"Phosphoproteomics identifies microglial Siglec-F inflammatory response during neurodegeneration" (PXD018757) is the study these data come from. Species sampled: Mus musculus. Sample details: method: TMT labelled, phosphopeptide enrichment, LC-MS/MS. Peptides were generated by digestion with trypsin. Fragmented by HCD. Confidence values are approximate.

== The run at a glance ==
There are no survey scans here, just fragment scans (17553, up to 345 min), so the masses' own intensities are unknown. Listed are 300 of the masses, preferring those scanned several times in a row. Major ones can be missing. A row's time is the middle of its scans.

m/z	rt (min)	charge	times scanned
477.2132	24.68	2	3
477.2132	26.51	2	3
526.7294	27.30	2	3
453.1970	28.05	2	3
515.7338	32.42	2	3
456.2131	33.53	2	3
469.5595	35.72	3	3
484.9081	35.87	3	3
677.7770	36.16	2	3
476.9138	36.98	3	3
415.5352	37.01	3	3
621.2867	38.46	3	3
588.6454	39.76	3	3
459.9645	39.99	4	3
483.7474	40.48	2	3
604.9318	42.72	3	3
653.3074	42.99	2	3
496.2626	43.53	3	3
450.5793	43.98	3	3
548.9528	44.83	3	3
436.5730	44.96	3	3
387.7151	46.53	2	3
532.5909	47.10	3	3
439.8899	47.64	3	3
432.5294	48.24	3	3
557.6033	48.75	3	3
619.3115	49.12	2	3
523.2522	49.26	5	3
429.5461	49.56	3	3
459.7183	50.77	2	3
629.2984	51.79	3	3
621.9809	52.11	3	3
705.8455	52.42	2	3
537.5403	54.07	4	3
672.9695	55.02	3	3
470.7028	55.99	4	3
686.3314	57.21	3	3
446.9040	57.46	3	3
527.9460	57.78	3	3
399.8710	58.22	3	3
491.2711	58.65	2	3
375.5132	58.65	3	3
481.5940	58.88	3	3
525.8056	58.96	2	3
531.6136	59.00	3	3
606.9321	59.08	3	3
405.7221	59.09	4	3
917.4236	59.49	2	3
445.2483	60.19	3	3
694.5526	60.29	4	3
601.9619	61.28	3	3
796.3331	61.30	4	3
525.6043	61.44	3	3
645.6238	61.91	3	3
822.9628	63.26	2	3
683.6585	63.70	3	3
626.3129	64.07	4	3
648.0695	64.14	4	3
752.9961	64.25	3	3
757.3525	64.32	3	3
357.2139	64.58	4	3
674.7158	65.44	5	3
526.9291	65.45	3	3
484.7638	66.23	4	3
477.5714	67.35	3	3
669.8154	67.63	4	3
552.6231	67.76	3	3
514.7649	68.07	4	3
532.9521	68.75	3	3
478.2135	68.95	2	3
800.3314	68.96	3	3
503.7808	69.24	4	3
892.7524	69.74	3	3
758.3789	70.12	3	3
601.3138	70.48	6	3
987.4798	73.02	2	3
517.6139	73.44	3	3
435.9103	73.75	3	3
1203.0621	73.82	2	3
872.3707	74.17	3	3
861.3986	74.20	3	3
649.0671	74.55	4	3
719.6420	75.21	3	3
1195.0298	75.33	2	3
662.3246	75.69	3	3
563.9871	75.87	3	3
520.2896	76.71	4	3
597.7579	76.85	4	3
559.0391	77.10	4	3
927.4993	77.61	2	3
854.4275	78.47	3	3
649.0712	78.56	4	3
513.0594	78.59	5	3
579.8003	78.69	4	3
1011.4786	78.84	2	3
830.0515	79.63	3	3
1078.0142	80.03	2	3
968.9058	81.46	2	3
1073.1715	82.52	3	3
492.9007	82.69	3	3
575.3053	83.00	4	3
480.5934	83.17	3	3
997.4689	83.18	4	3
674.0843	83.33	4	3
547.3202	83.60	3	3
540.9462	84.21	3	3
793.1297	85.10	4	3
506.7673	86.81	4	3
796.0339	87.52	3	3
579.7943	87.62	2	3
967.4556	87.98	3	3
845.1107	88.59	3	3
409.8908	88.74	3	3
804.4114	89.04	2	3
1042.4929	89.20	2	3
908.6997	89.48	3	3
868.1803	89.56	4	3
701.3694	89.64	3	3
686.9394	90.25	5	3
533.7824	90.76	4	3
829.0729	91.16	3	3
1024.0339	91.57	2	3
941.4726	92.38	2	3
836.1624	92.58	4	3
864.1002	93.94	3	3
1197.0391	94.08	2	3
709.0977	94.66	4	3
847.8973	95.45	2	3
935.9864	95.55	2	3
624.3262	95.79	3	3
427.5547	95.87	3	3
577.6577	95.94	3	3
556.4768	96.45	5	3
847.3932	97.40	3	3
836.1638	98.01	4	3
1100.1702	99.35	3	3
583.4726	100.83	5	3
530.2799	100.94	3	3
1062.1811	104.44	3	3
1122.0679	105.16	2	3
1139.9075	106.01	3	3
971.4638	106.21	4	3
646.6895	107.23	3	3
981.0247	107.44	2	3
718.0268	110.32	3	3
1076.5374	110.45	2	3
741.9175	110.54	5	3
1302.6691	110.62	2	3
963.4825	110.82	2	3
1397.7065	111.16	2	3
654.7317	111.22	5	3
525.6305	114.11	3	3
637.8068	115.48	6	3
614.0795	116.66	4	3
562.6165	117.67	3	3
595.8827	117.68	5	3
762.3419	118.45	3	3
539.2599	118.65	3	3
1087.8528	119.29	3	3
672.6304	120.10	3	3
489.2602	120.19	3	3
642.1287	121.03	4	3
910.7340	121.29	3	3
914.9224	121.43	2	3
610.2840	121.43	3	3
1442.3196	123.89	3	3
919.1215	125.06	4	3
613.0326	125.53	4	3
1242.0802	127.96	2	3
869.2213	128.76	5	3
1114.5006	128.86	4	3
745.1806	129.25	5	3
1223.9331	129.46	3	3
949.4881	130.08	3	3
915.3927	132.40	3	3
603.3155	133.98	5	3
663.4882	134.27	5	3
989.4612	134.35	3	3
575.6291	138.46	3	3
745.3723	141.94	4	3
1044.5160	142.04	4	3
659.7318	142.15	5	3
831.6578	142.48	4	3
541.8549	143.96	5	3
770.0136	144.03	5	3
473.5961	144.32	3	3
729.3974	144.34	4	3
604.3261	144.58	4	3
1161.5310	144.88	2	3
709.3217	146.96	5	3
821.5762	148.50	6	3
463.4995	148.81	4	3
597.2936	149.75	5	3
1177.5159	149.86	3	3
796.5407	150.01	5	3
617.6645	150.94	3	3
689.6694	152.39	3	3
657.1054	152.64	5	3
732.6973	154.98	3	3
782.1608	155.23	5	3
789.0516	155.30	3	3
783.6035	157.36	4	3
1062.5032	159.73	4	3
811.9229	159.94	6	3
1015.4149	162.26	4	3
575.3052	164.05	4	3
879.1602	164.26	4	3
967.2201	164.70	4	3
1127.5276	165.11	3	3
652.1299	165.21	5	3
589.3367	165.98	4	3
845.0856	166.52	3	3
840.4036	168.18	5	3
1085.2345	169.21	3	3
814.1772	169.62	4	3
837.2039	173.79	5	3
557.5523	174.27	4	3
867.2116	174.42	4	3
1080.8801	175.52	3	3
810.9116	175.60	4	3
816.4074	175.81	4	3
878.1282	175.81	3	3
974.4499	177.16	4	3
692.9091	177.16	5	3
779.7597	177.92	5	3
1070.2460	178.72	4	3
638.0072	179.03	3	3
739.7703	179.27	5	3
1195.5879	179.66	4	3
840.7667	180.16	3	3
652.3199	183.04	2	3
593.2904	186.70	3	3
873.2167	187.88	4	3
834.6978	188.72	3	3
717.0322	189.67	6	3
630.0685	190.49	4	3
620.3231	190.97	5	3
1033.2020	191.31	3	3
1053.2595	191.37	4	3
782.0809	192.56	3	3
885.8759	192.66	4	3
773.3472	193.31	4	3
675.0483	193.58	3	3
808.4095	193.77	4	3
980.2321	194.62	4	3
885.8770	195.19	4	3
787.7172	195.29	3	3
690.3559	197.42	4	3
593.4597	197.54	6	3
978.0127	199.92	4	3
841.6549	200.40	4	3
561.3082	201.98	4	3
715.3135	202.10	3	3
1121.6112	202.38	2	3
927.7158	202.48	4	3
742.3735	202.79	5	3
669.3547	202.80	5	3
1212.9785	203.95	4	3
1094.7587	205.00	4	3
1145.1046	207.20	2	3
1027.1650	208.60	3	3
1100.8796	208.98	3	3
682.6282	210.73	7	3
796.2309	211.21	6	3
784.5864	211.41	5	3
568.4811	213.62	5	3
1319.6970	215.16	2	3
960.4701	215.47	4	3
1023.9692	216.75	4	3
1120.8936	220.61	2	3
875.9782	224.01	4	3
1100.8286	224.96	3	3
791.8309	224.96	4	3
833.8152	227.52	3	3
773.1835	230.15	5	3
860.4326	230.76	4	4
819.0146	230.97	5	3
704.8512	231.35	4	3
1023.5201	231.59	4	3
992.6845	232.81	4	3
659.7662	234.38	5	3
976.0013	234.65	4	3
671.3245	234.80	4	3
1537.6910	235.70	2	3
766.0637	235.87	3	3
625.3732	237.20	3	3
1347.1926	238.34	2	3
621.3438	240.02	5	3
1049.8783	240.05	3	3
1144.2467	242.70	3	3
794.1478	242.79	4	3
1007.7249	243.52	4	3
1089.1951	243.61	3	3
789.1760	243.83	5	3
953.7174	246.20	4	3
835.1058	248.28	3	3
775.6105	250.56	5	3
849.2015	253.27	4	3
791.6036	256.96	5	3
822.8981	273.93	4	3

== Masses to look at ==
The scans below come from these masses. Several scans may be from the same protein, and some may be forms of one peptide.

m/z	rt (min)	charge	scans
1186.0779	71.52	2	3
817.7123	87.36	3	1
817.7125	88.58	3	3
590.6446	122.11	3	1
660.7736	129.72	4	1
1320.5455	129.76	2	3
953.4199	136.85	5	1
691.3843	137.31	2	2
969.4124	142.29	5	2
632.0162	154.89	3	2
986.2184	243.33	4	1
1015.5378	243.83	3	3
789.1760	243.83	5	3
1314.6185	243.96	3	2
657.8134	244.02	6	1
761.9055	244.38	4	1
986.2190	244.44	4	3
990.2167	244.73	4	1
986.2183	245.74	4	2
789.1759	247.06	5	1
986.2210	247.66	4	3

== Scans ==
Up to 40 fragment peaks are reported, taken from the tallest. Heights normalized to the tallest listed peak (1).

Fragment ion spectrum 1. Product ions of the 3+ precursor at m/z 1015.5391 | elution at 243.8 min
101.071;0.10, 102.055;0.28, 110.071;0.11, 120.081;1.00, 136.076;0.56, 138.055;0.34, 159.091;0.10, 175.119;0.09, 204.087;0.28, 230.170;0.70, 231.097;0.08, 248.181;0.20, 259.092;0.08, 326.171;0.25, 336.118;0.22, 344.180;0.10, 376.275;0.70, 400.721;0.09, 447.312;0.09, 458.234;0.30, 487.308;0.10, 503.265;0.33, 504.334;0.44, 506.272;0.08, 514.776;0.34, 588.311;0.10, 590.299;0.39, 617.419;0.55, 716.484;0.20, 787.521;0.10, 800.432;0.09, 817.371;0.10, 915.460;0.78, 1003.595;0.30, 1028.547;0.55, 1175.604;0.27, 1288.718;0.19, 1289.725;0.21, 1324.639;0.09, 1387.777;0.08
Proposed sequence: [+229.1629]-ASDSPIDLFYGDFVGDISEAVIQK[+229.1629] 99%
From: Guanine deaminase (Gda, Q9R111)
Annotation: 101.071 [immonium Q], 102.055 [immonium E], 120.081 [immonium F], 136.076 [immonium Y], 230.170 [cleaved tag], 326.171 [internal PID], 336.118 [internal YGD], 376.275 [y1], 487.308 [y2-NH3], 503.265 [b3], 504.334 [y2], 590.299 [b4], 617.419 [y3], 716.484 [y4], 787.521 [y5], 800.432 [b6], 915.460 [b7], 1003.595 [y7], 1028.547 [b8], 1175.604 [b9], 1288.718 [y10], 1289.725 [y10 M+1], 1387.777 [y11]

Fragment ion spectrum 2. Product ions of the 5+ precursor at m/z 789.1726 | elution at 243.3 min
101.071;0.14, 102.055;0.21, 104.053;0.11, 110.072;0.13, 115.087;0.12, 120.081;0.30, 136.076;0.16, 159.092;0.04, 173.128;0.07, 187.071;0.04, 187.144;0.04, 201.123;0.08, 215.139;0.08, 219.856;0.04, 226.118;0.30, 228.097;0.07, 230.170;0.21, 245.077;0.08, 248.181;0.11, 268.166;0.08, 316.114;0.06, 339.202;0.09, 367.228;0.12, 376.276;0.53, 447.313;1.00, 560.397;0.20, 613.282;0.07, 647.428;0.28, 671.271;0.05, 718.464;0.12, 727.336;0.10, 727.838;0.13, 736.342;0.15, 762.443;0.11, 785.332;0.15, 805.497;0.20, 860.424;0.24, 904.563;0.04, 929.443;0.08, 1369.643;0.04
Proposed sequence: [+229.1629]-HLS[+79.9663]NVS[+79.9663]S[+79.9663]TGSIDMVDSPQLATLADEVSASLAK[+229.1629] 30%; [+229.1629]-HLS[+79.9663]NVS[+79.9663]STGS[+79.9663]IDMVDSPQLATLADEVSASLAK[+229.1629] 20%; [+229.1629]-HLS[+79.9663]NVS[+79.9663]ST[+79.9663]GSIDMVDSPQLATLADEVSASLAK[+229.1629] 15%; [+229.1629]-HLS[+79.9663]NVSS[+79.9663]TGS[+79.9663]IDMVDSPQLATLADEVSASLAK[+229.1629] 10%; another sequence or form 25%
Same sequence; the site is what is uncertain.
From: Microtubule-associated protein tau (Mapt, P10637), if the peptide is right
Annotation, taking the likeliest candidate: 101.071 [immonium Q], 102.055 [immonium E], 104.053 [immonium M], 110.072 [immonium H], 173.128 [internal SI-CO], 187.071 [internal AD], 187.144 [internal TL-CO], 201.123 [internal SI], 215.139 [internal TL], 226.118 [internal PQ], 230.170 [cleaved tag], 245.077 [internal DE], 316.114 [internal ADE], 339.202 [internal PQL], 367.228 [b1], 376.276 [y1], 447.313 [y2], 560.397 [y3], 647.428 [y4], 671.271 [b10-H3PO4^2], 718.464 [y5], 762.443 [b5-H3PO4], 785.332 [b12-H3PO4^2], 805.497 [y6], 860.424 [b5], 904.563 [y7], 929.443 [b6-H3PO4]

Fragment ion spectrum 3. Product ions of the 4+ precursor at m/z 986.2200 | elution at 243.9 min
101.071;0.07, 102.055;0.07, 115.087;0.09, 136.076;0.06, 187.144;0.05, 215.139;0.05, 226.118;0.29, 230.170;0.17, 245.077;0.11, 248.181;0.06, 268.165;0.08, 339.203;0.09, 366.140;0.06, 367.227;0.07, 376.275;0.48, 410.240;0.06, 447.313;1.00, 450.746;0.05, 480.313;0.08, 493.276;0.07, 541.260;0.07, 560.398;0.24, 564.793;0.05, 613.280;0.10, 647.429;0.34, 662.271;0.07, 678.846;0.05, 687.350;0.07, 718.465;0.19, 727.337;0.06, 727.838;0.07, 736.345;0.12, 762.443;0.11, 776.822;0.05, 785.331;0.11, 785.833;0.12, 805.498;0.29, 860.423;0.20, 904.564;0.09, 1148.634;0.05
Proposed sequence: [+229.1629]-HLS[+79.9663]NVSS[+79.9663]TGS[+79.9663]IDMVDSPQLATLADEVSASLAK[+229.1629] 20%; [+229.1629]-HLS[+79.9663]NVS[+79.9663]S[+79.9663]TGSIDMVDSPQLATLADEVSASLAK[+229.1629] 15%; [+229.1629]-HLS[+79.9663]NVS[+79.9663]STGS[+79.9663]IDMVDSPQLATLADEVSASLAK[+229.1629] 15%; [+229.1629]-HLS[+79.9663]NVSS[+79.9663]T[+79.9663]GSIDMVDSPQLATLADEVSASLAK[+229.1629] 10%; another sequence or form 40%
Same sequence; the site is what is uncertain.
From: Microtubule-associated protein tau (Mapt, P10637), if the peptide is right
Annotation, taking the likeliest candidate: 101.071 [immonium Q], 102.055 [immonium E], 187.144 [internal TL-CO], 215.139 [internal TL], 226.118 [internal PQ], 230.170 [cleaved tag], 245.077 [internal DE], 339.203 [internal PQL], 367.227 [b1], 376.275 [y1], 410.240 [internal PQLA], 447.313 [y2], 480.313 [b2], 560.398 [y3], 647.429 [y4], 718.465 [y5], 762.443 [b5-H3PO4], 785.331 [b12-H3PO4^2], 785.833 [b12-H3PO4^2 M+1], 805.498 [y6], 860.423 [b5], 904.564 [y7], 1148.634 [y9]

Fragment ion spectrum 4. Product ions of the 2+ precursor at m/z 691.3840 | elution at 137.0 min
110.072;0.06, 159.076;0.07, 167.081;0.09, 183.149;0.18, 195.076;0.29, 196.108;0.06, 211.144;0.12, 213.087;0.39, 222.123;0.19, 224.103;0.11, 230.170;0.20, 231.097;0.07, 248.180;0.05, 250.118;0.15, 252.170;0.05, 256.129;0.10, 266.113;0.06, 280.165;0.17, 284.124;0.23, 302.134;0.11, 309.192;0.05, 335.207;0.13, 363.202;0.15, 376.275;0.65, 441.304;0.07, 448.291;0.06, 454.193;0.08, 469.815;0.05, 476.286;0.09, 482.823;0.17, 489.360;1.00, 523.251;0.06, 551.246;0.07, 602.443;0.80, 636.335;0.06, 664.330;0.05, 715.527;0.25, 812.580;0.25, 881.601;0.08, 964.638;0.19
Proposed sequence: [+42.0106]-TSATS[+79.9663]PIILK[+229.1629] 98%
From: Catenin alpha-2 (Ctnna2, Q61301)
Annotation: 159.076 [internal SA], 183.149 [internal PI-CO], 211.144 [internal PI], 213.087 [b2-H2O], 230.170 [cleaved tag], 231.097 [b2], 284.124 [b3-H2O], 302.134 [b3], 376.275 [y1], 441.304 [y6-H3PO4^2], 489.360 [y2], 602.443 [y3], 715.527 [y4], 812.580 [y5], 881.601 [y6-H3PO4]

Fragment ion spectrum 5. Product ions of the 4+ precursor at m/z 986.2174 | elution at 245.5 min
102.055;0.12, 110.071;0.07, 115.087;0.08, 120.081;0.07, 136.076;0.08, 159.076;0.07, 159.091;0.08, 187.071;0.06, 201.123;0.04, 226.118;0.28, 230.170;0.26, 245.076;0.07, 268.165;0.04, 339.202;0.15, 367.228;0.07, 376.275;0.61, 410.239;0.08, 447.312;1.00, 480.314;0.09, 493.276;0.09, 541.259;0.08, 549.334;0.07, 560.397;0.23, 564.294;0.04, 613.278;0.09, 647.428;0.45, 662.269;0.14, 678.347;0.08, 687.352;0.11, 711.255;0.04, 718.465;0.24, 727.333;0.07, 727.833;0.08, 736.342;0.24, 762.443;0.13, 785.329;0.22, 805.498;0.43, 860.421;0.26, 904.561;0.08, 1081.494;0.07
Proposed sequence: [+229.1629]-HLS[+79.9663]NVSS[+79.9663]TGS[+79.9663]IDMVDSPQLATLADEVSASLAK[+229.1629] 25%; [+229.1629]-HLS[+79.9663]NVS[+79.9663]S[+79.9663]TGSIDMVDSPQLATLADEVSASLAK[+229.1629] 15%; [+229.1629]-HLS[+79.9663]NVS[+79.9663]STGS[+79.9663]IDMVDSPQLATLADEVSASLAK[+229.1629] 15%; [+229.1629]-HLS[+79.9663]NVSS[+79.9663]T[+79.9663]GSIDMVDSPQLATLADEVSASLAK[+229.1629] 10%; another sequence or form 35%
Same sequence; the site is what is uncertain.
From: Microtubule-associated protein tau (Mapt, P10637), if the peptide is right
Annotation, taking the likeliest candidate: 102.055 [immonium E], 110.071 [immonium H], 159.076 [internal TG], 187.071 [internal AD], 201.123 [internal SL], 226.118 [internal PQ], 230.170 [cleaved tag], 245.076 [internal DE], 339.202 [internal PQL], 367.228 [b1], 376.275 [y1], 410.239 [internal PQLA], 447.312 [y2], 480.314 [b2], 549.334 [b3-H3PO4], 560.397 [y3], 647.428 [y4], 711.255 [b10-H2O^2], 718.465 [y5], 762.443 [b5-H3PO4], 785.329 [b12-H3PO4^2], 805.498 [y6], 860.421 [b5], 904.561 [y7]

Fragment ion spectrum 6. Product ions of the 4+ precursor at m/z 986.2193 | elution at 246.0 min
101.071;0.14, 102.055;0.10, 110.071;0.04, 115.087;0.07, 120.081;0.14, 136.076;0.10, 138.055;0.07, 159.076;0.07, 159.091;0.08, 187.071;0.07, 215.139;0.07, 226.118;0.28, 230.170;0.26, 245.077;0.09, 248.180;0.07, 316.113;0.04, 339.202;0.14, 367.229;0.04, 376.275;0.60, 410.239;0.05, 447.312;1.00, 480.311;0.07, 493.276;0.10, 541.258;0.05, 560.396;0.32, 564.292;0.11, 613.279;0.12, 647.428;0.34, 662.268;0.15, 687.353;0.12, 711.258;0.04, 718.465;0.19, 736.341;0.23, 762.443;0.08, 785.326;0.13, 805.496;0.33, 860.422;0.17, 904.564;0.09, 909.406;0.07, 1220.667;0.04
Proposed sequence: [+229.1629]-HLS[+79.9663]NVSS[+79.9663]TGS[+79.9663]IDMVDSPQLATLADEVSASLAK[+229.1629] 20%; [+229.1629]-HLS[+79.9663]NVS[+79.9663]S[+79.9663]TGSIDMVDSPQLATLADEVSASLAK[+229.1629] 15%; [+229.1629]-HLS[+79.9663]NVS[+79.9663]STGS[+79.9663]IDMVDSPQLATLADEVSASLAK[+229.1629] 10%; [+229.1629]-HLS[+79.9663]NVSS[+79.9663]T[+79.9663]GSIDMVDSPQLATLADEVSASLAK[+229.1629] 10%; another sequence or form 45%
Same sequence; the site is what is uncertain.
From: Microtubule-associated protein tau (Mapt, P10637), if the peptide is right
Annotation, taking the likeliest candidate: 101.071 [immonium Q], 102.055 [immonium E], 110.071 [immonium H], 159.076 [internal TG], 187.071 [internal AD], 215.139 [internal TL], 226.118 [internal PQ], 230.170 [cleaved tag], 245.077 [internal DE], 316.113 [internal ADE], 339.202 [internal PQL], 367.229 [b1], 376.275 [y1], 410.239 [internal PQLA], 447.312 [y2], 480.311 [b2], 560.396 [y3], 647.428 [y4], 711.258 [b10-H2O^2], 718.465 [y5], 762.443 [b5-H3PO4], 785.326 [b12-H3PO4^2], 805.496 [y6], 860.422 [b5], 904.564 [y7]

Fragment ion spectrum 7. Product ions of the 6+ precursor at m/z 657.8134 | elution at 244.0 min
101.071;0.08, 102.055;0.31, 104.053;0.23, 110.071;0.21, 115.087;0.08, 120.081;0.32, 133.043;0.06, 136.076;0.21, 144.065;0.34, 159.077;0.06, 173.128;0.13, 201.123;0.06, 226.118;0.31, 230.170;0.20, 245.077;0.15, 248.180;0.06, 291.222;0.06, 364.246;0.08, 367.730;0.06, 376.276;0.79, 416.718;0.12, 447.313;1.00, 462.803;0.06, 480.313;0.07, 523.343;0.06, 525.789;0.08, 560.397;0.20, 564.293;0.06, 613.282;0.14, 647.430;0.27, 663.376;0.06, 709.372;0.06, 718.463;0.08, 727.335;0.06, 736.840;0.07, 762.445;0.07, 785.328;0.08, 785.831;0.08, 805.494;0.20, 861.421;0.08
Proposed sequence: [+229.1629]-HLS[+79.9663]NVS[+79.9663]STGS[+79.9663]IDMVDSPQLATLADEVSASLAK[+229.1629] 15%; [+229.1629]-HLS[+79.9663]NVS[+79.9663]S[+79.9663]TGSIDMVDSPQLATLADEVSASLAK[+229.1629] 10%; [+229.1629]-HLS[+79.9663]NVSS[+79.9663]TGS[+79.9663]IDMVDSPQLATLADEVSASLAK[+229.1629] 10%; [+229.1629]-HLS[+79.9663]NVS[+79.9663]ST[+79.9663]GSIDMVDSPQLATLADEVSASLAK[+229.1629] 5%; another sequence or form 60%
Same sequence; the site is what is uncertain.
From: Microtubule-associated protein tau (Mapt, P10637), if the peptide is right
Annotation, taking the likeliest candidate: 101.071 [immonium Q], 102.055 [immonium E], 104.053 [immonium M], 110.071 [immonium H], 159.077 [internal TG], 173.128 [internal SL-CO], 201.123 [internal SL], 226.118 [internal PQ], 230.170 [cleaved tag], 245.077 [internal DE], 376.276 [y1], 447.313 [y2], 480.313 [b2], 560.397 [y3], 647.430 [y4], 663.376 [b4-H3PO4], 718.463 [y5], 762.445 [b5-H3PO4], 785.328 [b12-H3PO4^2], 785.831 [b12-H3PO4^2 M+1], 805.494 [y6]

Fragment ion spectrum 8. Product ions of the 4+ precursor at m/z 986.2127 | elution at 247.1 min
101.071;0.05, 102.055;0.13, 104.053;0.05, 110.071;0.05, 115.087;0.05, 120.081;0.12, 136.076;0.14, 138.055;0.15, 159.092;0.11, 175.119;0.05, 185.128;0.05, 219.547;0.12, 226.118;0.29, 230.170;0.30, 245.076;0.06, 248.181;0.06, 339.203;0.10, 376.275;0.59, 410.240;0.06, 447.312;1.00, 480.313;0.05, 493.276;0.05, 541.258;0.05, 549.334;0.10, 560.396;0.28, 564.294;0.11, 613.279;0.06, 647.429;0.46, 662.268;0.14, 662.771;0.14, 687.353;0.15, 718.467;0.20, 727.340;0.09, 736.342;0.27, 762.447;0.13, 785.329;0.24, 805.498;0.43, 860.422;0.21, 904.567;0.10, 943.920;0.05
Proposed sequence: [+229.1629]-HLS[+79.9663]NVSS[+79.9663]TGS[+79.9663]IDMVDSPQLATLADEVSASLAK[+229.1629] 20%; [+229.1629]-HLS[+79.9663]NVS[+79.9663]S[+79.9663]TGSIDMVDSPQLATLADEVSASLAK[+229.1629] 10%; [+229.1629]-HLS[+79.9663]NVS[+79.9663]STGS[+79.9663]IDMVDSPQLATLADEVSASLAK[+229.1629] 10%; [+229.1629]-HLS[+79.9663]NVSS[+79.9663]T[+79.9663]GSIDMVDSPQLATLADEVSASLAK[+229.1629] 10%; another sequence or form 50%
Same sequence; the site is what is uncertain.
From: Microtubule-associated protein tau (Mapt, P10637), if the peptide is right
Annotation, taking the likeliest candidate: 101.071 [immonium Q], 102.055 [immonium E], 104.053 [immonium M], 110.071 [immonium H], 185.128 [internal LA], 226.118 [internal PQ], 230.170 [cleaved tag], 245.076 [internal DE], 339.203 [internal PQL], 376.275 [y1], 410.240 [internal PQLA], 447.312 [y2], 480.313 [b2], 549.334 [b3-H3PO4], 560.396 [y3], 647.429 [y4], 718.467 [y5], 762.447 [b5-H3PO4], 785.329 [b12-H3PO4^2], 805.498 [y6], 860.422 [b5], 904.567 [y7]

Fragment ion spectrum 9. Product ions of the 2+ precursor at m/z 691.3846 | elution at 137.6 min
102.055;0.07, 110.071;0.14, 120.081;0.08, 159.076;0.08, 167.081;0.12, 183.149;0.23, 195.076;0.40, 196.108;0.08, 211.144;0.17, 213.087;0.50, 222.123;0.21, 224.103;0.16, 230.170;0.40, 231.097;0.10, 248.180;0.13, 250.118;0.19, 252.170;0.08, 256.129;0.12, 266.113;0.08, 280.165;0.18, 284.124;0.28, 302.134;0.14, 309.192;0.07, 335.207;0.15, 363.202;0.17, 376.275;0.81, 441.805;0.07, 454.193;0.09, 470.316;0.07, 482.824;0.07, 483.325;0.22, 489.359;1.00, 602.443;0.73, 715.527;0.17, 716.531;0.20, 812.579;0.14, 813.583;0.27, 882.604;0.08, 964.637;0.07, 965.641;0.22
The same precursor as scan 4. The peaks in common include scan 4's b2, b3, y1, y2, y3, y4 and y5.
Proposed sequence: [+42.0106]-TSATS[+79.9663]PIILK[+229.1629] 80%; [+42.0106]-TSAT[+79.9663]SPIILK[+229.1629] 20%
Same sequence; the site is what is uncertain.
From: Catenin alpha-2 (Ctnna2, Q61301)
Annotation, taking the likeliest candidate: 159.076 [internal SA], 183.149 [internal PI-CO], 211.144 [internal PI], 213.087 [b2-H2O], 230.170 [cleaved tag], 231.097 [b2], 284.124 [b3-H2O], 302.134 [b3], 376.275 [y1], 489.359 [y2], 602.443 [y3], 715.527 [y4], 812.579 [y5]

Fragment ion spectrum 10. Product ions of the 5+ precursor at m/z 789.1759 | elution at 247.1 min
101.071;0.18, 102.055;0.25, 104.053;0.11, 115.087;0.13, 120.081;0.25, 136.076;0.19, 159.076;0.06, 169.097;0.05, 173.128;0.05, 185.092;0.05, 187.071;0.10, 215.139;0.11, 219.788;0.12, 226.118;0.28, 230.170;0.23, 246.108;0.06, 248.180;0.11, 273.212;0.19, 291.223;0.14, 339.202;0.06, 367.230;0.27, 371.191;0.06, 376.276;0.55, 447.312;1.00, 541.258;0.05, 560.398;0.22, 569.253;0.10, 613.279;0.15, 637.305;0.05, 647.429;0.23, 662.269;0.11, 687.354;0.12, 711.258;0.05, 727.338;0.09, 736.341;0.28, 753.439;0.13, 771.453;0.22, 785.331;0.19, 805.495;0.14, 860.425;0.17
Proposed sequence: [+229.1629]-HLS[+79.9663]NVSS[+79.9663]TGS[+79.9663]IDMVDSPQLATLADEVSASLAK[+229.1629] 15%; [+229.1629]-HLS[+79.9663]NVS[+79.9663]STGS[+79.9663]IDMVDSPQLATLADEVSASLAK[+229.1629] 10%; [+229.1629]-HLS[+79.9663]NVS[+79.9663]S[+79.9663]TGSIDMVDSPQLATLADEVSASLAK[+229.1629] 10%; [+229.1629]-HLS[+79.9663]NVSST[+79.9663]GS[+79.9663]IDMVDSPQLATLADEVSASLAK[+229.1629] 5%; another sequence or form 60%
Same sequence; the site is what is uncertain.
From: Microtubule-associated protein tau (Mapt, P10637), if the peptide is right
Annotation, taking the likeliest candidate: 101.071 [immonium Q], 102.055 [immonium E], 104.053 [immonium M], 159.076 [internal TG], 185.092 [internal SP], 187.071 [internal AD], 215.139 [internal TL], 226.118 [internal PQ], 230.170 [cleaved tag], 246.108 [internal SAS], 339.202 [internal PQL], 367.230 [b1], 376.276 [y1], 447.312 [y2], 560.398 [y3], 647.429 [y4], 711.258 [b10-H2O^2], 785.331 [b12-H3PO4^2], 805.495 [y6], 860.425 [b5]

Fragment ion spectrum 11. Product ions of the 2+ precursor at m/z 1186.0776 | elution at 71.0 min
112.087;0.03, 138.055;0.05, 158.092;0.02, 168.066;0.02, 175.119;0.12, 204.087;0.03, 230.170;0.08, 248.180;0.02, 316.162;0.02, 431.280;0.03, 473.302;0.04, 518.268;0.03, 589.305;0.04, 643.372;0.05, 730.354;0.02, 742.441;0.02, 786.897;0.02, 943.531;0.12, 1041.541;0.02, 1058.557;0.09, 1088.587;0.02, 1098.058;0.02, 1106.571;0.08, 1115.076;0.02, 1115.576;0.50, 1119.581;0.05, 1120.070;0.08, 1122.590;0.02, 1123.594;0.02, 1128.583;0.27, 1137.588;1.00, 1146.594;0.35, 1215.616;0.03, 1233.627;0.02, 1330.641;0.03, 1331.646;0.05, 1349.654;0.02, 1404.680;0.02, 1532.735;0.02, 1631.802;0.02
Proposed sequence: [+229.1629]-SRTS[+79.9663]VQTEDDQLIAGQSAR 55%; [+229.1629]-SRT[+79.9663]SVQTEDDQLIAGQSAR 25%; another sequence or form 20%
Same sequence; the site is what is uncertain.
From: Catenin alpha-2 (Ctnna2, Q61301) (or a close relative)
Annotation, taking the likeliest candidate: 112.087 [immonium R-NH3], 158.092 [y1-NH3], 175.119 [y1], 230.170 [cleaved tag], 316.162 [y3-NH3], 473.302 [b2], 518.268 [y5], 589.305 [y6], 643.372 [b4-H3PO4], 742.441 [b5-H3PO4], 943.531 [y9], 1058.557 [y10], 1215.616 [b9-H3PO4], 1330.641 [b10-H3PO4], 1331.646 [b10-H3PO4 M+1]

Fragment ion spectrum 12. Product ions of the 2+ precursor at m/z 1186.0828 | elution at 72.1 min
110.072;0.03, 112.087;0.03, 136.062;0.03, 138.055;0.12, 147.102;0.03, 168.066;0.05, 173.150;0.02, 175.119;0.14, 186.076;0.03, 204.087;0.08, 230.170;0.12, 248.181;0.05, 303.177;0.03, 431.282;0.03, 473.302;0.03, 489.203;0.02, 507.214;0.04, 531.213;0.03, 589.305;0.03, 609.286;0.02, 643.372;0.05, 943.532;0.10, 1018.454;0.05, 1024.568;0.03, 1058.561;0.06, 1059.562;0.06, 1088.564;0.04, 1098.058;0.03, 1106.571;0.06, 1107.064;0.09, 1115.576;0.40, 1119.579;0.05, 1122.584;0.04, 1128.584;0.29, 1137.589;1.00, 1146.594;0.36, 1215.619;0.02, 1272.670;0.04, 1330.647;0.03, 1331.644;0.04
Proposed sequence: [+229.1629]-SRTS[+79.9663]VQTEDDQLIAGQSAR 50%; [+229.1629]-SRT[+79.9663]SVQTEDDQLIAGQSAR 25%; [+229.1629]-SRTSVQT[+79.9663]EDDQLIAGQSAR 10%; another sequence or form 15%
Same sequence; the site is what is uncertain.
From: Catenin alpha-2 (Ctnna2, Q61301) (or a close relative)
Annotation, taking the likeliest candidate: 112.087 [immonium R-NH3], 175.119 [y1], 230.170 [cleaved tag], 473.302 [b2], 589.305 [y6], 643.372 [b4-H3PO4], 943.532 [y9], 1058.561 [y10], 1059.562 [y10 M+1], 1215.619 [b9-H3PO4], 1330.647 [b10-H3PO4], 1331.644 [b10-H3PO4 M+1]

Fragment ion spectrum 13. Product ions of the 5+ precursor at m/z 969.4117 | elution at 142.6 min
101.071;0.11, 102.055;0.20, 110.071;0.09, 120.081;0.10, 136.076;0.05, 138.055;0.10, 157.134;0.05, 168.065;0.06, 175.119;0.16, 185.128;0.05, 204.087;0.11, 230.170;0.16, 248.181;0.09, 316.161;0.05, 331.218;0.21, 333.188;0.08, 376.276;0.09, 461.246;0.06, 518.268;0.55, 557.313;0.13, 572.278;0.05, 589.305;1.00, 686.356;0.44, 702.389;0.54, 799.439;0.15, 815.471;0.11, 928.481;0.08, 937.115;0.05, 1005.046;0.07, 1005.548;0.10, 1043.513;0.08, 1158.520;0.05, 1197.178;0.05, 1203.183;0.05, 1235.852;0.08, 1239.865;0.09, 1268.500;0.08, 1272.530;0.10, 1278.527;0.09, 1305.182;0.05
Proposed sequence: [+229.1629]-TPEELEDDS[+79.9663]DFEQEDYDVRS[+79.9663]RTS[+79.9663]VQTEDDQLIAGQSAR 15%; [+229.1629]-TPEELEDDS[+79.9663]DFEQEDYDVRSRTS[+79.9663]VQT[+79.9663]EDDQLIAGQSAR 10%; [+229.1629]-TPEELEDDS[+79.9663]DFEQEDYDVRS[+79.9663]RTSVQT[+79.9663]EDDQLIAGQSAR 10%; [+229.1629]-TPEELEDDS[+79.9663]DFEQEDYDVRSRT[+79.9663]S[+79.9663]VQTEDDQLIAGQSAR 5%; another sequence or form 60%
Same sequence; the site is what is uncertain.
From: Catenin alpha-2 (Ctnna2, Q61301), if the peptide is right
Annotation, taking the likeliest candidate: 101.071 [immonium Q], 102.055 [immonium E], 120.081 [immonium F], 136.076 [immonium Y], 157.134 [internal IA-CO], 175.119 [y1], 185.128 [internal IA], 230.170 [cleaved tag], 316.161 [y3-NH3], 331.218 [b1], 333.188 [y3], 461.246 [y4], 518.268 [y5], 557.313 [b3], 572.278 [y6-NH3], 589.305 [y6], 686.356 [b4], 702.389 [y7], 799.439 [b5], 815.471 [y8], 928.481 [b6], 1043.513 [b7]

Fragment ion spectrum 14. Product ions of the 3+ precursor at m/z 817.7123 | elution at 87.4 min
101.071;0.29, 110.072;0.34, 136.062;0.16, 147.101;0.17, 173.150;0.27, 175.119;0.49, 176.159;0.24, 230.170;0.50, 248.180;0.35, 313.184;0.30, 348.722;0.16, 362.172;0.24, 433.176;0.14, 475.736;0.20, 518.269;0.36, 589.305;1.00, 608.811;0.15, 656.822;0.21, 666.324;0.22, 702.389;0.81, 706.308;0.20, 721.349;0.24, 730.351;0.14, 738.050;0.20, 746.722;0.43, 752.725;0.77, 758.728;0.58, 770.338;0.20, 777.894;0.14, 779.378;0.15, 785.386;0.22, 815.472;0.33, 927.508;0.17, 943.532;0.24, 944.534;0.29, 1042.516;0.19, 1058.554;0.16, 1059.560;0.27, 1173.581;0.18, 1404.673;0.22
Proposed sequence: [+229.1629]-S[+79.9663]RTS[+79.9663]VQTEDDQLIAGQSAR 45%; [+229.1629]-SRT[+79.9663]S[+79.9663]VQTEDDQLIAGQSAR 40%; [+229.1629]-S[+79.9663]RT[+79.9663]SVQTEDDQLIAGQSAR 15%
Same sequence; the site is what is uncertain.
From: Catenin alpha-2 (Ctnna2, Q61301) (or a close relative)
Annotation, taking the likeliest candidate: 101.071 [immonium Q], 175.119 [y1], 230.170 [cleaved tag], 362.172 [b4-H3PO4^2], 475.736 [b6-H3PO4^2], 518.269 [y5], 589.305 [y6], 702.389 [y7], 815.472 [y8], 943.532 [y9], 944.534 [y9 M+1], 1058.554 [y10], 1173.581 [y11]

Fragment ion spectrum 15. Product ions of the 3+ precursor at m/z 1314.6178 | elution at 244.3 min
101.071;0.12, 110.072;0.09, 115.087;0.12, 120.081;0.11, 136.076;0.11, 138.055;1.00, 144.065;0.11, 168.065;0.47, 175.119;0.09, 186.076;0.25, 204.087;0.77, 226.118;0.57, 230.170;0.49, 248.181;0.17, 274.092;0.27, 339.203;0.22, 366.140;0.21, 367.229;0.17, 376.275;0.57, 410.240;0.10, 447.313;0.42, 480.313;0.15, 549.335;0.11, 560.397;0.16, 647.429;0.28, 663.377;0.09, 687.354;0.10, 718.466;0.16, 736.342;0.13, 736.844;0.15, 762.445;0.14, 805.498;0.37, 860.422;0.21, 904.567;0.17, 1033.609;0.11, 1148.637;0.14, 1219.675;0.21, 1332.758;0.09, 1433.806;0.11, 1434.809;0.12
Proposed sequence: [+229.1629]-HLS[+79.9663]NVSS[+79.9663]TGSIDMVDS[+79.9663]PQLATLADEVSASLAK[+229.1629] 25%; [+229.1629]-HLS[+79.9663]NVSSTGS[+79.9663]IDMVDS[+79.9663]PQLATLADEVSASLAK[+229.1629] 20%; [+229.1629]-HLS[+79.9663]NVS[+79.9663]STGSIDMVDS[+79.9663]PQLATLADEVSASLAK[+229.1629] 20%; [+229.1629]-HLS[+79.9663]NVSST[+79.9663]GSIDMVDS[+79.9663]PQLATLADEVSASLAK[+229.1629] 10%; another sequence or form 25%
Same sequence; the site is what is uncertain.
From: Microtubule-associated protein tau (Mapt, P10637), if the peptide is right
Annotation, taking the likeliest candidate: 101.071 [immonium Q], 110.072 [immonium H], 230.170 [cleaved tag], 339.203 [internal PQL], 367.229 [b1], 376.275 [y1], 410.240 [internal PQLA], 447.313 [y2], 480.313 [b2], 549.335 [b3-H3PO4], 560.397 [y3], 647.429 [y4], 663.377 [b4-H3PO4], 718.466 [y5], 762.445 [b5-H3PO4], 805.498 [y6], 860.422 [b5], 904.567 [y7], 1033.609 [y8], 1148.637 [y9], 1219.675 [y10], 1332.758 [y11], 1433.806 [y12], 1434.809 [y12 M+1]

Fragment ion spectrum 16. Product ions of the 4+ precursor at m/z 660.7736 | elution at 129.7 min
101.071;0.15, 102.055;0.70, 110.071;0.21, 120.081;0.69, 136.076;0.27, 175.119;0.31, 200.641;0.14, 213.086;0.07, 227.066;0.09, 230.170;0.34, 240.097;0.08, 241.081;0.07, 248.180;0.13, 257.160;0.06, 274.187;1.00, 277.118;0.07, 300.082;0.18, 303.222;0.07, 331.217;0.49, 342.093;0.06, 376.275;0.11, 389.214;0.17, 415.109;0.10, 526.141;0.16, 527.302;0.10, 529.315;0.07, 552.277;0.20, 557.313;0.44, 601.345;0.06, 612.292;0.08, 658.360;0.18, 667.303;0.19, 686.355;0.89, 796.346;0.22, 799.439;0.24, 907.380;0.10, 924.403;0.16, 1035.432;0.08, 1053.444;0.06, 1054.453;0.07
Proposed sequence: [+229.1629]-TPEELEDDS[+79.9663]DFEQEDYDVR 99%
From: Catenin alpha-2 (Ctnna2, Q61301)
Annotation: 101.071 [immonium Q], 102.055 [immonium E], 120.081 [immonium F], 136.076 [immonium Y], 175.119 [y1], 230.170 [cleaved tag], 257.160 [y2-NH3], 274.187 [y2], 277.118 [internal FE], 303.222 [a1], 331.217 [b1], 389.214 [y3], 529.315 [a3], 552.277 [y4], 557.313 [b3], 658.360 [a4], 667.303 [y5], 686.355 [b4], 796.346 [y6], 799.439 [b5], 907.380 [y7-NH3], 924.403 [y7], 1035.432 [y8-H2O], 1053.444 [y8], 1054.453 [y8 M+1]

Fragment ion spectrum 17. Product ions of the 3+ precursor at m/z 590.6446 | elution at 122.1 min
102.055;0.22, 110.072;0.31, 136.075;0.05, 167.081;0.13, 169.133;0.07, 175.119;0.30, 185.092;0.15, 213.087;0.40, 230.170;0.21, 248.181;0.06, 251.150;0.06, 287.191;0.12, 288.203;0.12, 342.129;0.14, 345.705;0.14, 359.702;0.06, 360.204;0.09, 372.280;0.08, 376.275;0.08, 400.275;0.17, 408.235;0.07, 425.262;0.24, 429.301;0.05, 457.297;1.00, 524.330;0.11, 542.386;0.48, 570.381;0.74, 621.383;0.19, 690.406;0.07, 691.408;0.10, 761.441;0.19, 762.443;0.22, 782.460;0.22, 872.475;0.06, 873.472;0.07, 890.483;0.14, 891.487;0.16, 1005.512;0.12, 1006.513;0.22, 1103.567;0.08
Proposed sequence: [+229.1629]-GLGLPDEAS[+79.9663]PVHLR 99%
From: Phospholipid phosphatase-related protein type 3 (Plppr3, Q7TPB0)
Annotation: 102.055 [immonium E], 110.072 [immonium H], 175.119 [y1], 185.092 [internal PD-CO], 213.087 [internal PD], 230.170 [cleaved tag], 251.150 [internal HL], 287.191 [b1], 288.203 [y2], 342.129 [internal PDE], 345.705 [y6-H3PO4^2], 372.280 [a2], 400.275 [b2], 408.235 [y3-NH3], 425.262 [y3], 429.301 [a3], 457.297 [b3], 524.330 [y4], 542.386 [a4], 570.381 [b4], 621.383 [y5], 690.406 [y6-H3PO4], 761.441 [y7-H3PO4], 782.460 [b6], 890.483 [y8-H3PO4], 891.487 [y8-H3PO4 M+1], 1005.512 [y9-H3PO4]

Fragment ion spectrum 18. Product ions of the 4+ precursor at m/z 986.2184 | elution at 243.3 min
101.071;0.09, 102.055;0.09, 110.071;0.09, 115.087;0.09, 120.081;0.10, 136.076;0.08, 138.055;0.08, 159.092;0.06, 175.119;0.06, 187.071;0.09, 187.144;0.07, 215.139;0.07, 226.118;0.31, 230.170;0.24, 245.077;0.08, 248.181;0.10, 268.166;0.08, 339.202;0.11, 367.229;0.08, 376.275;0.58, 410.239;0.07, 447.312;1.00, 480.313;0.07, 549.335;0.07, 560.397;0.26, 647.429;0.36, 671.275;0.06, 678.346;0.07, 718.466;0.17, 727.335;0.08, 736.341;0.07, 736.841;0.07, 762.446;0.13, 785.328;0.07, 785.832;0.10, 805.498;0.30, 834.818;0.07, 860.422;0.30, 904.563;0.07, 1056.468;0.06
Proposed sequence: [+229.1629]-HLS[+79.9663]NVSS[+79.9663]TGS[+79.9663]IDMVDSPQLATLADEVSASLAK[+229.1629] 25%; [+229.1629]-HLS[+79.9663]NVS[+79.9663]S[+79.9663]TGSIDMVDSPQLATLADEVSASLAK[+229.1629] 20%; [+229.1629]-HLS[+79.9663]NVS[+79.9663]STGS[+79.9663]IDMVDSPQLATLADEVSASLAK[+229.1629] 15%; [+229.1629]-HLS[+79.9663]NVSS[+79.9663]T[+79.9663]GSIDMVDSPQLATLADEVSASLAK[+229.1629] 10%; another sequence or form 30%
Same sequence; the site is what is uncertain.
From: Microtubule-associated protein tau (Mapt, P10637), if the peptide is right
Annotation, taking the likeliest candidate: 101.071 [immonium Q], 102.055 [immonium E], 110.071 [immonium H], 187.071 [internal AD], 187.144 [internal TL-CO], 215.139 [internal TL], 226.118 [internal PQ], 230.170 [cleaved tag], 245.077 [internal DE], 339.202 [internal PQL], 367.229 [b1], 376.275 [y1], 410.239 [internal PQLA], 447.312 [y2], 480.313 [b2], 549.335 [b3-H3PO4], 560.397 [y3], 647.429 [y4], 671.275 [b10-H3PO4^2], 718.466 [y5], 762.446 [b5-H3PO4], 785.328 [b12-H3PO4^2], 785.832 [b12-H3PO4^2 M+1], 805.498 [y6], 860.422 [b5], 904.563 [y7]

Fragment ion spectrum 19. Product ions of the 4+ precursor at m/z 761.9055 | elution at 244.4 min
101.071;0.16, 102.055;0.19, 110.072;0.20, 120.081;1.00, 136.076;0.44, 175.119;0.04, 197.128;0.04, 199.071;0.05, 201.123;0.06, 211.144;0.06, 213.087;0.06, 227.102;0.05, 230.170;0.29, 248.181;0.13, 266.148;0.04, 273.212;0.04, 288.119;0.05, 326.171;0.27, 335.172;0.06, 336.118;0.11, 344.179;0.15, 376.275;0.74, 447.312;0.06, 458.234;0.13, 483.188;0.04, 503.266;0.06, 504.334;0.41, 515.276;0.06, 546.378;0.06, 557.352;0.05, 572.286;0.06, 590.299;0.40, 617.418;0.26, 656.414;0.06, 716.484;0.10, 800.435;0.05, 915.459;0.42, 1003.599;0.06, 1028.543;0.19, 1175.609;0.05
Same neutral mass as scan 1, in a different charge state. The peaks in common include scan 1's b7, b8, b9, y1, y2, y3, y4 and y7.
Proposed sequence: [+229.1629]-ASDSPIDLFYGDFVGDISEAVIQK[+229.1629] 90%
From: Guanine deaminase (Gda, Q9R111)
Annotation: 101.071 [immonium Q], 102.055 [immonium E], 120.081 [immonium F], 136.076 [immonium Y], 201.123 [internal IS], 211.144 [internal PI], 230.170 [cleaved tag], 273.212 [a1], 288.119 [internal SEA], 326.171 [internal PID], 336.118 [internal YGD], 376.275 [y1], 483.188 [internal FYGD], 503.266 [b3], 504.334 [y2], 572.286 [b4-H2O], 590.299 [b4], 617.418 [y3], 716.484 [y4], 800.435 [b6], 915.459 [b7], 1003.599 [y7], 1028.543 [b8], 1175.609 [b9]

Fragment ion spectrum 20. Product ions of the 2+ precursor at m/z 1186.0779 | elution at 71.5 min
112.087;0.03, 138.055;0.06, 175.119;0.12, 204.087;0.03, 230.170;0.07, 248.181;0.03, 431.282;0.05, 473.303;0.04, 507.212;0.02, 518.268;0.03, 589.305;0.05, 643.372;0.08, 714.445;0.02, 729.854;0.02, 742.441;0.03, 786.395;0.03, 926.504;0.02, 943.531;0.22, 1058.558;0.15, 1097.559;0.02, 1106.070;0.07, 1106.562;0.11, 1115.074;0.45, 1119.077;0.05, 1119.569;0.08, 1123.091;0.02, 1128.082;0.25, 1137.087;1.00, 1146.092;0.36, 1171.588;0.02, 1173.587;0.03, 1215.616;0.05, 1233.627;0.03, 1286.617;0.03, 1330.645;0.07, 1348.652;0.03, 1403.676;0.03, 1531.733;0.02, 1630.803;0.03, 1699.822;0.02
Proposed sequence: [+229.1629]-SRTS[+79.9663]VQTEDDQLIAGQSAR 85%; [+229.1629]-SRT[+79.9663]SVQTEDDQLIAGQSAR 10%
Same sequence; the site is what is uncertain.
From: Catenin alpha-2 (Ctnna2, Q61301) (or a close relative)
Annotation, taking the likeliest candidate: 112.087 [immonium R-NH3], 175.119 [y1], 230.170 [cleaved tag], 473.303 [b2], 518.268 [y5], 589.305 [y6], 643.372 [b4-H3PO4], 729.854 [b11-H3PO4^2], 742.441 [b5-H3PO4], 786.395 [b12-H3PO4^2], 926.504 [y9-NH3], 943.531 [y9], 1058.558 [y10], 1137.087 [precursor-H3PO4^2], 1173.587 [y11], 1215.616 [b9-H3PO4], 1330.645 [b10-H3PO4], 1403.676 [y13], 1531.733 [y14], 1630.803 [y15], 1699.822 [y16-H3PO4]

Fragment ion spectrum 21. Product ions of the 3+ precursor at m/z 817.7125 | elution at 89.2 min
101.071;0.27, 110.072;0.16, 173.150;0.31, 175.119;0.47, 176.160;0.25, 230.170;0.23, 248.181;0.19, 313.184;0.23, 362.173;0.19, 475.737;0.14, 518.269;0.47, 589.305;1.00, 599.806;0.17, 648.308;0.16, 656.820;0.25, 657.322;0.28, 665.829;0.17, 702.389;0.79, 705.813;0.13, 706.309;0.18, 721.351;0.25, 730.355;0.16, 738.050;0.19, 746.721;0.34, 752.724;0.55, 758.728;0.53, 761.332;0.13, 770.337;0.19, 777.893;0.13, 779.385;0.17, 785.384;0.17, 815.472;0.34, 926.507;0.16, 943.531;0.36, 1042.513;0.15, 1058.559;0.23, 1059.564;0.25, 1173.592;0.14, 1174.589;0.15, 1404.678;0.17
Proposed sequence: [+229.1629]-S[+79.9663]RTS[+79.9663]VQTEDDQLIAGQSAR 50%; [+229.1629]-SRT[+79.9663]S[+79.9663]VQTEDDQLIAGQSAR 30%; [+229.1629]-S[+79.9663]RT[+79.9663]SVQTEDDQLIAGQSAR 20%
Same sequence; the site is what is uncertain.
From: Catenin alpha-2 (Ctnna2, Q61301) (or a close relative)
Annotation, taking the likeliest candidate: 101.071 [immonium Q], 175.119 [y1], 230.170 [cleaved tag], 362.173 [b4-H3PO4^2], 475.737 [b6-H3PO4^2], 518.269 [y5], 589.305 [y6], 702.389 [y7], 705.813 [b10-H3PO4^2], 706.309 [b10-H3PO4^2 M+1], 815.472 [y8], 926.507 [y9-NH3], 943.531 [y9], 1058.559 [y10], 1059.564 [y10 M+1], 1173.592 [y11], 1174.589 [y11 M+1]

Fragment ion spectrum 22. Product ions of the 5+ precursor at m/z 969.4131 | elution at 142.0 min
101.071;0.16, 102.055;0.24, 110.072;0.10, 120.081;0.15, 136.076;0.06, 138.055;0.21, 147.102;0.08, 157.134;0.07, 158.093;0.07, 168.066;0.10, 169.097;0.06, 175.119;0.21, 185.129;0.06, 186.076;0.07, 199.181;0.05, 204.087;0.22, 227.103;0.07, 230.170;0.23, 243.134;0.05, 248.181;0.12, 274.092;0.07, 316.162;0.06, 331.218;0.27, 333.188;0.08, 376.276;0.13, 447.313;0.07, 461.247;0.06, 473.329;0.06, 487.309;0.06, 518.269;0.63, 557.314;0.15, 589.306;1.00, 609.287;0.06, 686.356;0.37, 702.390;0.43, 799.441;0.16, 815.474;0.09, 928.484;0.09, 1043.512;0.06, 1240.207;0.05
Proposed sequence: [+229.1629]-TPEELEDDS[+79.9663]DFEQEDYDVRS[+79.9663]RTS[+79.9663]VQTEDDQLIAGQSAR 15%; [+229.1629]-TPEELEDDS[+79.9663]DFEQEDYDVRSRTS[+79.9663]VQT[+79.9663]EDDQLIAGQSAR 10%; [+229.1629]-TPEELEDDS[+79.9663]DFEQEDYDVRS[+79.9663]RTSVQT[+79.9663]EDDQLIAGQSAR 10%; [+229.1629]-TPEELEDDS[+79.9663]DFEQEDYDVRSRT[+79.9663]S[+79.9663]VQTEDDQLIAGQSAR 5%; another sequence or form 60%
Same sequence; the site is what is uncertain.
From: Catenin alpha-2 (Ctnna2, Q61301), if the peptide is right
Annotation, taking the likeliest candidate: 101.071 [immonium Q], 102.055 [immonium E], 120.081 [immonium F], 136.076 [immonium Y], 157.134 [internal IA-CO], 158.093 [y1-NH3], 175.119 [y1], 185.129 [internal IA], 227.103 [internal PE], 230.170 [cleaved tag], 243.134 [internal EL], 316.162 [y3-NH3], 331.218 [b1], 333.188 [y3], 461.247 [y4], 518.269 [y5], 557.314 [b3], 589.306 [y6], 686.356 [b4], 702.390 [y7], 799.441 [b5], 815.474 [y8], 928.484 [b6], 1043.512 [b7]

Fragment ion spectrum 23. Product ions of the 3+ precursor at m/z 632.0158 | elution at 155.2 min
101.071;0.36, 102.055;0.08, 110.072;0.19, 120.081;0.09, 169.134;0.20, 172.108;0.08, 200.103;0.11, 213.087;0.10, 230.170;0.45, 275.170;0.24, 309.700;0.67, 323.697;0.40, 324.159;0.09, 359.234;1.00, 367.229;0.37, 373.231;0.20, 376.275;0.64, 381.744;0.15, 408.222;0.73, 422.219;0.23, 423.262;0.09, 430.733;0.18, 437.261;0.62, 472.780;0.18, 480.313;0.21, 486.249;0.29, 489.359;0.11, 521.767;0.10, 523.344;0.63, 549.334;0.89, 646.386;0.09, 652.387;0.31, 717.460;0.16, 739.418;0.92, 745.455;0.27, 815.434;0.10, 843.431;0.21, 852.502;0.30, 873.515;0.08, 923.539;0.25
Proposed sequence: [+229.1629]-HIS[+79.9663]PVQALSEFK[+229.1629] 99%
From: Catenin alpha-2 (Ctnna2, Q61301)
Annotation: 101.071 [immonium Q], 102.055 [immonium E], 110.072 [immonium H], 120.081 [immonium F], 172.108 [internal QA-CO], 200.103 [internal QA], 230.170 [cleaved tag], 275.170 [b3-H3PO4^2], 323.697 [b4-H3PO4^2], 324.159 [b3^2], 367.229 [b1], 373.231 [b5-H3PO4^2], 376.275 [y1], 422.219 [b5^2], 437.261 [b6-H3PO4^2], 472.780 [b7-H3PO4^2], 480.313 [b2], 486.249 [b6^2], 521.767 [b7^2], 523.344 [y2], 549.334 [b3-H3PO4], 646.386 [b4-H3PO4], 652.387 [y3], 739.418 [y4], 745.455 [b5-H3PO4], 815.434 [a5], 843.431 [b5], 852.502 [y5], 873.515 [b6-H3PO4], 923.539 [y6]

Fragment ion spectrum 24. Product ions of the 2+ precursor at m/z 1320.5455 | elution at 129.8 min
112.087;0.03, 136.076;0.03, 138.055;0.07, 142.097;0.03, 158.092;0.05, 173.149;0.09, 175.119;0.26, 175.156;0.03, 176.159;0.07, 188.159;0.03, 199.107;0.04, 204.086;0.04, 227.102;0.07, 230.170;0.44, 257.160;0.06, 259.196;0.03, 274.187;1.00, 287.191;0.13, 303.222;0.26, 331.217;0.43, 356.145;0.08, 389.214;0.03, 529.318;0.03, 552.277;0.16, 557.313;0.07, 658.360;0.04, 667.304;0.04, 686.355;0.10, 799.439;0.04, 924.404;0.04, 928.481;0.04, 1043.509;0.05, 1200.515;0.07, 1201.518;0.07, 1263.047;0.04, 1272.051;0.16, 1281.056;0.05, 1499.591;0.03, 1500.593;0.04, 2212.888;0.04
Same neutral mass as scan 16, at another charge and at about the same time. Shared peaks include that scan's b4, b5, y1, y2, y3, y4, y5 and y7.
Proposed sequence: [+229.1629]-TPEELEDDS[+79.9663]DFEQEDYDVR 99%
From: Catenin alpha-2 (Ctnna2, Q61301)
Annotation: 112.087 [immonium R-NH3], 136.076 [immonium Y], 158.092 [y1-NH3], 175.119 [y1], 199.107 [internal PE-CO], 227.102 [internal PE], 230.170 [cleaved tag], 257.160 [y2-NH3], 274.187 [y2], 303.222 [a1], 331.217 [b1], 356.145 [internal PEE], 389.214 [y3], 529.318 [a3], 552.277 [y4], 557.313 [b3], 658.360 [a4], 667.304 [y5], 686.355 [b4], 799.439 [b5], 924.404 [y7], 928.481 [b6], 1043.509 [b7], 1200.515 [y9], 1201.518 [y9 M+1], 1499.591 [y12-H3PO4], 1500.593 [y12-H3PO4 M+1]

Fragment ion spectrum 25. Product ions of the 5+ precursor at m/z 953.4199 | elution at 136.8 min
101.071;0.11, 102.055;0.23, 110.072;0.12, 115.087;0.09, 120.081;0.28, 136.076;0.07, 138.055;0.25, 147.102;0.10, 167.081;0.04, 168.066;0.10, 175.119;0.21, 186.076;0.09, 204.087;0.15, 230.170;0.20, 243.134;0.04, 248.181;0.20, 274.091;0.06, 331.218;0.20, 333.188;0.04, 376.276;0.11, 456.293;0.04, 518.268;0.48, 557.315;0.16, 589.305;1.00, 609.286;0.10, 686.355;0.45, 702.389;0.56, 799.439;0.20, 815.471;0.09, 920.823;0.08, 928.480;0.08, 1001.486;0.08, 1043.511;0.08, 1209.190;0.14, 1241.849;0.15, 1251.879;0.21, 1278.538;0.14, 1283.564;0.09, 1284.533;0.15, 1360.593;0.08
Proposed sequence: [+229.1629]-TPEELEDDSDFEQEDYDVRS[+79.9663]RTS[+79.9663]VQTEDDQLIAGQSAR 15%; [+229.1629]-TPEELEDDSDFEQEDYDVRSRTS[+79.9663]VQT[+79.9663]EDDQLIAGQSAR 10%; [+229.1629]-TPEELEDDSDFEQEDYDVRS[+79.9663]RTSVQT[+79.9663]EDDQLIAGQSAR 10%; [+229.1629]-TPEELEDDSDFEQEDYDVRSRT[+79.9663]S[+79.9663]VQTEDDQLIAGQSAR 10%; another sequence or form 55%
Same sequence; the site is what is uncertain.
From: Catenin alpha-2 (Ctnna2, Q61301), if the peptide is right
Annotation, taking the likeliest candidate: 101.071 [immonium Q], 102.055 [immonium E], 120.081 [immonium F], 136.076 [immonium Y], 175.119 [y1], 230.170 [cleaved tag], 243.134 [internal EL], 331.218 [b1], 333.188 [y3], 518.268 [y5], 557.315 [b3], 589.305 [y6], 686.355 [b4], 702.389 [y7], 799.439 [b5], 815.471 [y8], 928.480 [b6], 1043.511 [b7], 1360.593 [b10]

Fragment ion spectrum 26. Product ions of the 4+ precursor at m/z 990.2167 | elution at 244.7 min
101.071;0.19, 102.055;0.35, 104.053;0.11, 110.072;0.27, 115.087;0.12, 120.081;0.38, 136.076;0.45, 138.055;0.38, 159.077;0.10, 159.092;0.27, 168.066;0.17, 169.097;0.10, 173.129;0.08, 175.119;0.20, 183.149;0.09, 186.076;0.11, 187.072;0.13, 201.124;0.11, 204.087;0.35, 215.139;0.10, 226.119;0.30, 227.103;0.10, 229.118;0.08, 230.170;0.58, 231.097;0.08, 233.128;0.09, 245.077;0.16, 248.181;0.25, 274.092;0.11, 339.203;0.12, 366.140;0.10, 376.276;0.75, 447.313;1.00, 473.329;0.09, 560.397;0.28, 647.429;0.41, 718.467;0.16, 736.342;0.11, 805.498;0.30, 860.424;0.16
Proposed sequence: [+229.1629]-HLS[+79.9663]NVSS[+79.9663]TGSIDM[+15.9949]VDS[+79.9663]PQLATLADEVSASLAK[+229.1629] 10%; [+229.1629]-HLS[+79.9663]NVSSTGS[+79.9663]IDM[+15.9949]VDS[+79.9663]PQLATLADEVSASLAK[+229.1629] 10%; [+229.1629]-HLS[+79.9663]NVS[+79.9663]STGSIDM[+15.9949]VDS[+79.9663]PQLATLADEVSASLAK[+229.1629] 10%; another sequence or form 70%
Same sequence; the site is what is uncertain.
From: Microtubule-associated protein tau (Mapt, P10637), if the peptide is right
Annotation, taking the likeliest candidate: 101.071 [immonium Q], 102.055 [immonium E], 104.053 [immonium M], 110.072 [immonium H], 230.170 [cleaved tag], 339.203 [internal PQL], 376.276 [y1], 447.313 [y2], 560.397 [y3], 647.429 [y4], 718.467 [y5], 805.498 [y6], 860.424 [b5]

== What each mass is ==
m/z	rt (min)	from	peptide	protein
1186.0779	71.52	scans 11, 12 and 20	[+229.1629]-SRTS[+79.9663]VQTEDDQLIAGQSAR (site uncertain)	Ctnna2 (or a close relative)
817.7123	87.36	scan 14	[+229.1629]-S[+79.9663]RTS[+79.9663]VQTEDDQLIAGQSAR (site uncertain)	Ctnna2 (or a close relative)
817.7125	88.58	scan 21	[+229.1629]-S[+79.9663]RTS[+79.9663]VQTEDDQLIAGQSAR (site uncertain)	Ctnna2 (or a close relative)
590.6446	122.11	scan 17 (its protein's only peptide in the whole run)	[+229.1629]-GLGLPDEAS[+79.9663]PVHLR	Plppr3 (rests on one peptide)
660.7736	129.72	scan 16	[+229.1629]-TPEELEDDS[+79.9663]DFEQEDYDVR	Ctnna2
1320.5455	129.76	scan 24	[+229.1629]-TPEELEDDS[+79.9663]DFEQEDYDVR	Ctnna2
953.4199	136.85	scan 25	[+229.1629]-TPEELEDDSDFEQEDYDVRS[+79.9663]RTS[+79.9663]VQTEDDQLIAGQSAR (only a guess)	Ctnna2, if the peptide is right
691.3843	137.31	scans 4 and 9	[+42.0106]-TSATS[+79.9663]PIILK[+229.1629]	Ctnna2
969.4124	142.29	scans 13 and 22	[+229.1629]-TPEELEDDS[+79.9663]DFEQEDYDVRS[+79.9663]RTS[+79.9663]VQTEDDQLIAGQSAR (only a guess)	Ctnna2, if the peptide is right
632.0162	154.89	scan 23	[+229.1629]-HIS[+79.9663]PVQALSEFK[+229.1629]	Ctnna2
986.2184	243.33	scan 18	[+229.1629]-HLS[+79.9663]NVSS[+79.9663]TGS[+79.9663]IDMVDSPQLATLADEVSASLAK[+229.1629] (only a guess)	Mapt, if the peptide is right
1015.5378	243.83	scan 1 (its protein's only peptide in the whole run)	[+229.1629]-ASDSPIDLFYGDFVGDISEAVIQK[+229.1629]	Gda (rests on one peptide)
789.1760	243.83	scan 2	[+229.1629]-HLS[+79.9663]NVS[+79.9663]S[+79.9663]TGSIDMVDSPQLATLADEVSASLAK[+229.1629] (only a guess)	Mapt, if the peptide is right
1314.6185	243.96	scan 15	[+229.1629]-HLS[+79.9663]NVSS[+79.9663]TGSIDMVDS[+79.9663]PQLATLADEVSASLAK[+229.1629] (only a guess)	Mapt, if the peptide is right
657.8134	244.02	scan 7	[+229.1629]-HLS[+79.9663]NVS[+79.9663]STGS[+79.9663]IDMVDSPQLATLADEVSASLAK[+229.1629] (only a guess)	Mapt, if the peptide is right
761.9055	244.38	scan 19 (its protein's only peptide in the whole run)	[+229.1629]-ASDSPIDLFYGDFVGDISEAVIQK[+229.1629]	Gda (rests on one peptide)
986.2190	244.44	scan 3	[+229.1629]-HLS[+79.9663]NVSS[+79.9663]TGS[+79.9663]IDMVDSPQLATLADEVSASLAK[+229.1629] (only a guess)	Mapt, if the peptide is right
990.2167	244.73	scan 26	[+229.1629]-HLS[+79.9663]NVSS[+79.9663]TGSIDM[+15.9949]VDS[+79.9663]PQLATLADEVSASLAK[+229.1629] (only a guess)	Mapt, if the peptide is right
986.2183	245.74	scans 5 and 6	[+229.1629]-HLS[+79.9663]NVSS[+79.9663]TGS[+79.9663]IDMVDSPQLATLADEVSASLAK[+229.1629] (only a guess)	Mapt, if the peptide is right
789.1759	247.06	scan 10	[+229.1629]-HLS[+79.9663]NVSS[+79.9663]TGS[+79.9663]IDMVDSPQLATLADEVSASLAK[+229.1629] (only a guess)	Mapt, if the peptide is right
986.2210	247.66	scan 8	[+229.1629]-HLS[+79.9663]NVSS[+79.9663]TGS[+79.9663]IDMVDSPQLATLADEVSASLAK[+229.1629] (only a guess)	Mapt, if the peptide is right

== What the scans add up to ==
- Scans 4, 9, 11, 12, 14, 16, 20, 21, 23 and 24: 4 peptides of Catenin alpha-2 (Ctnna2, Q61301). These scans cover residues 2-11, 632-669 and 937-948 of its 953 residues. 1 of the peptides could also come from a close relative. Scans 13, 22 and 25 may belong here too.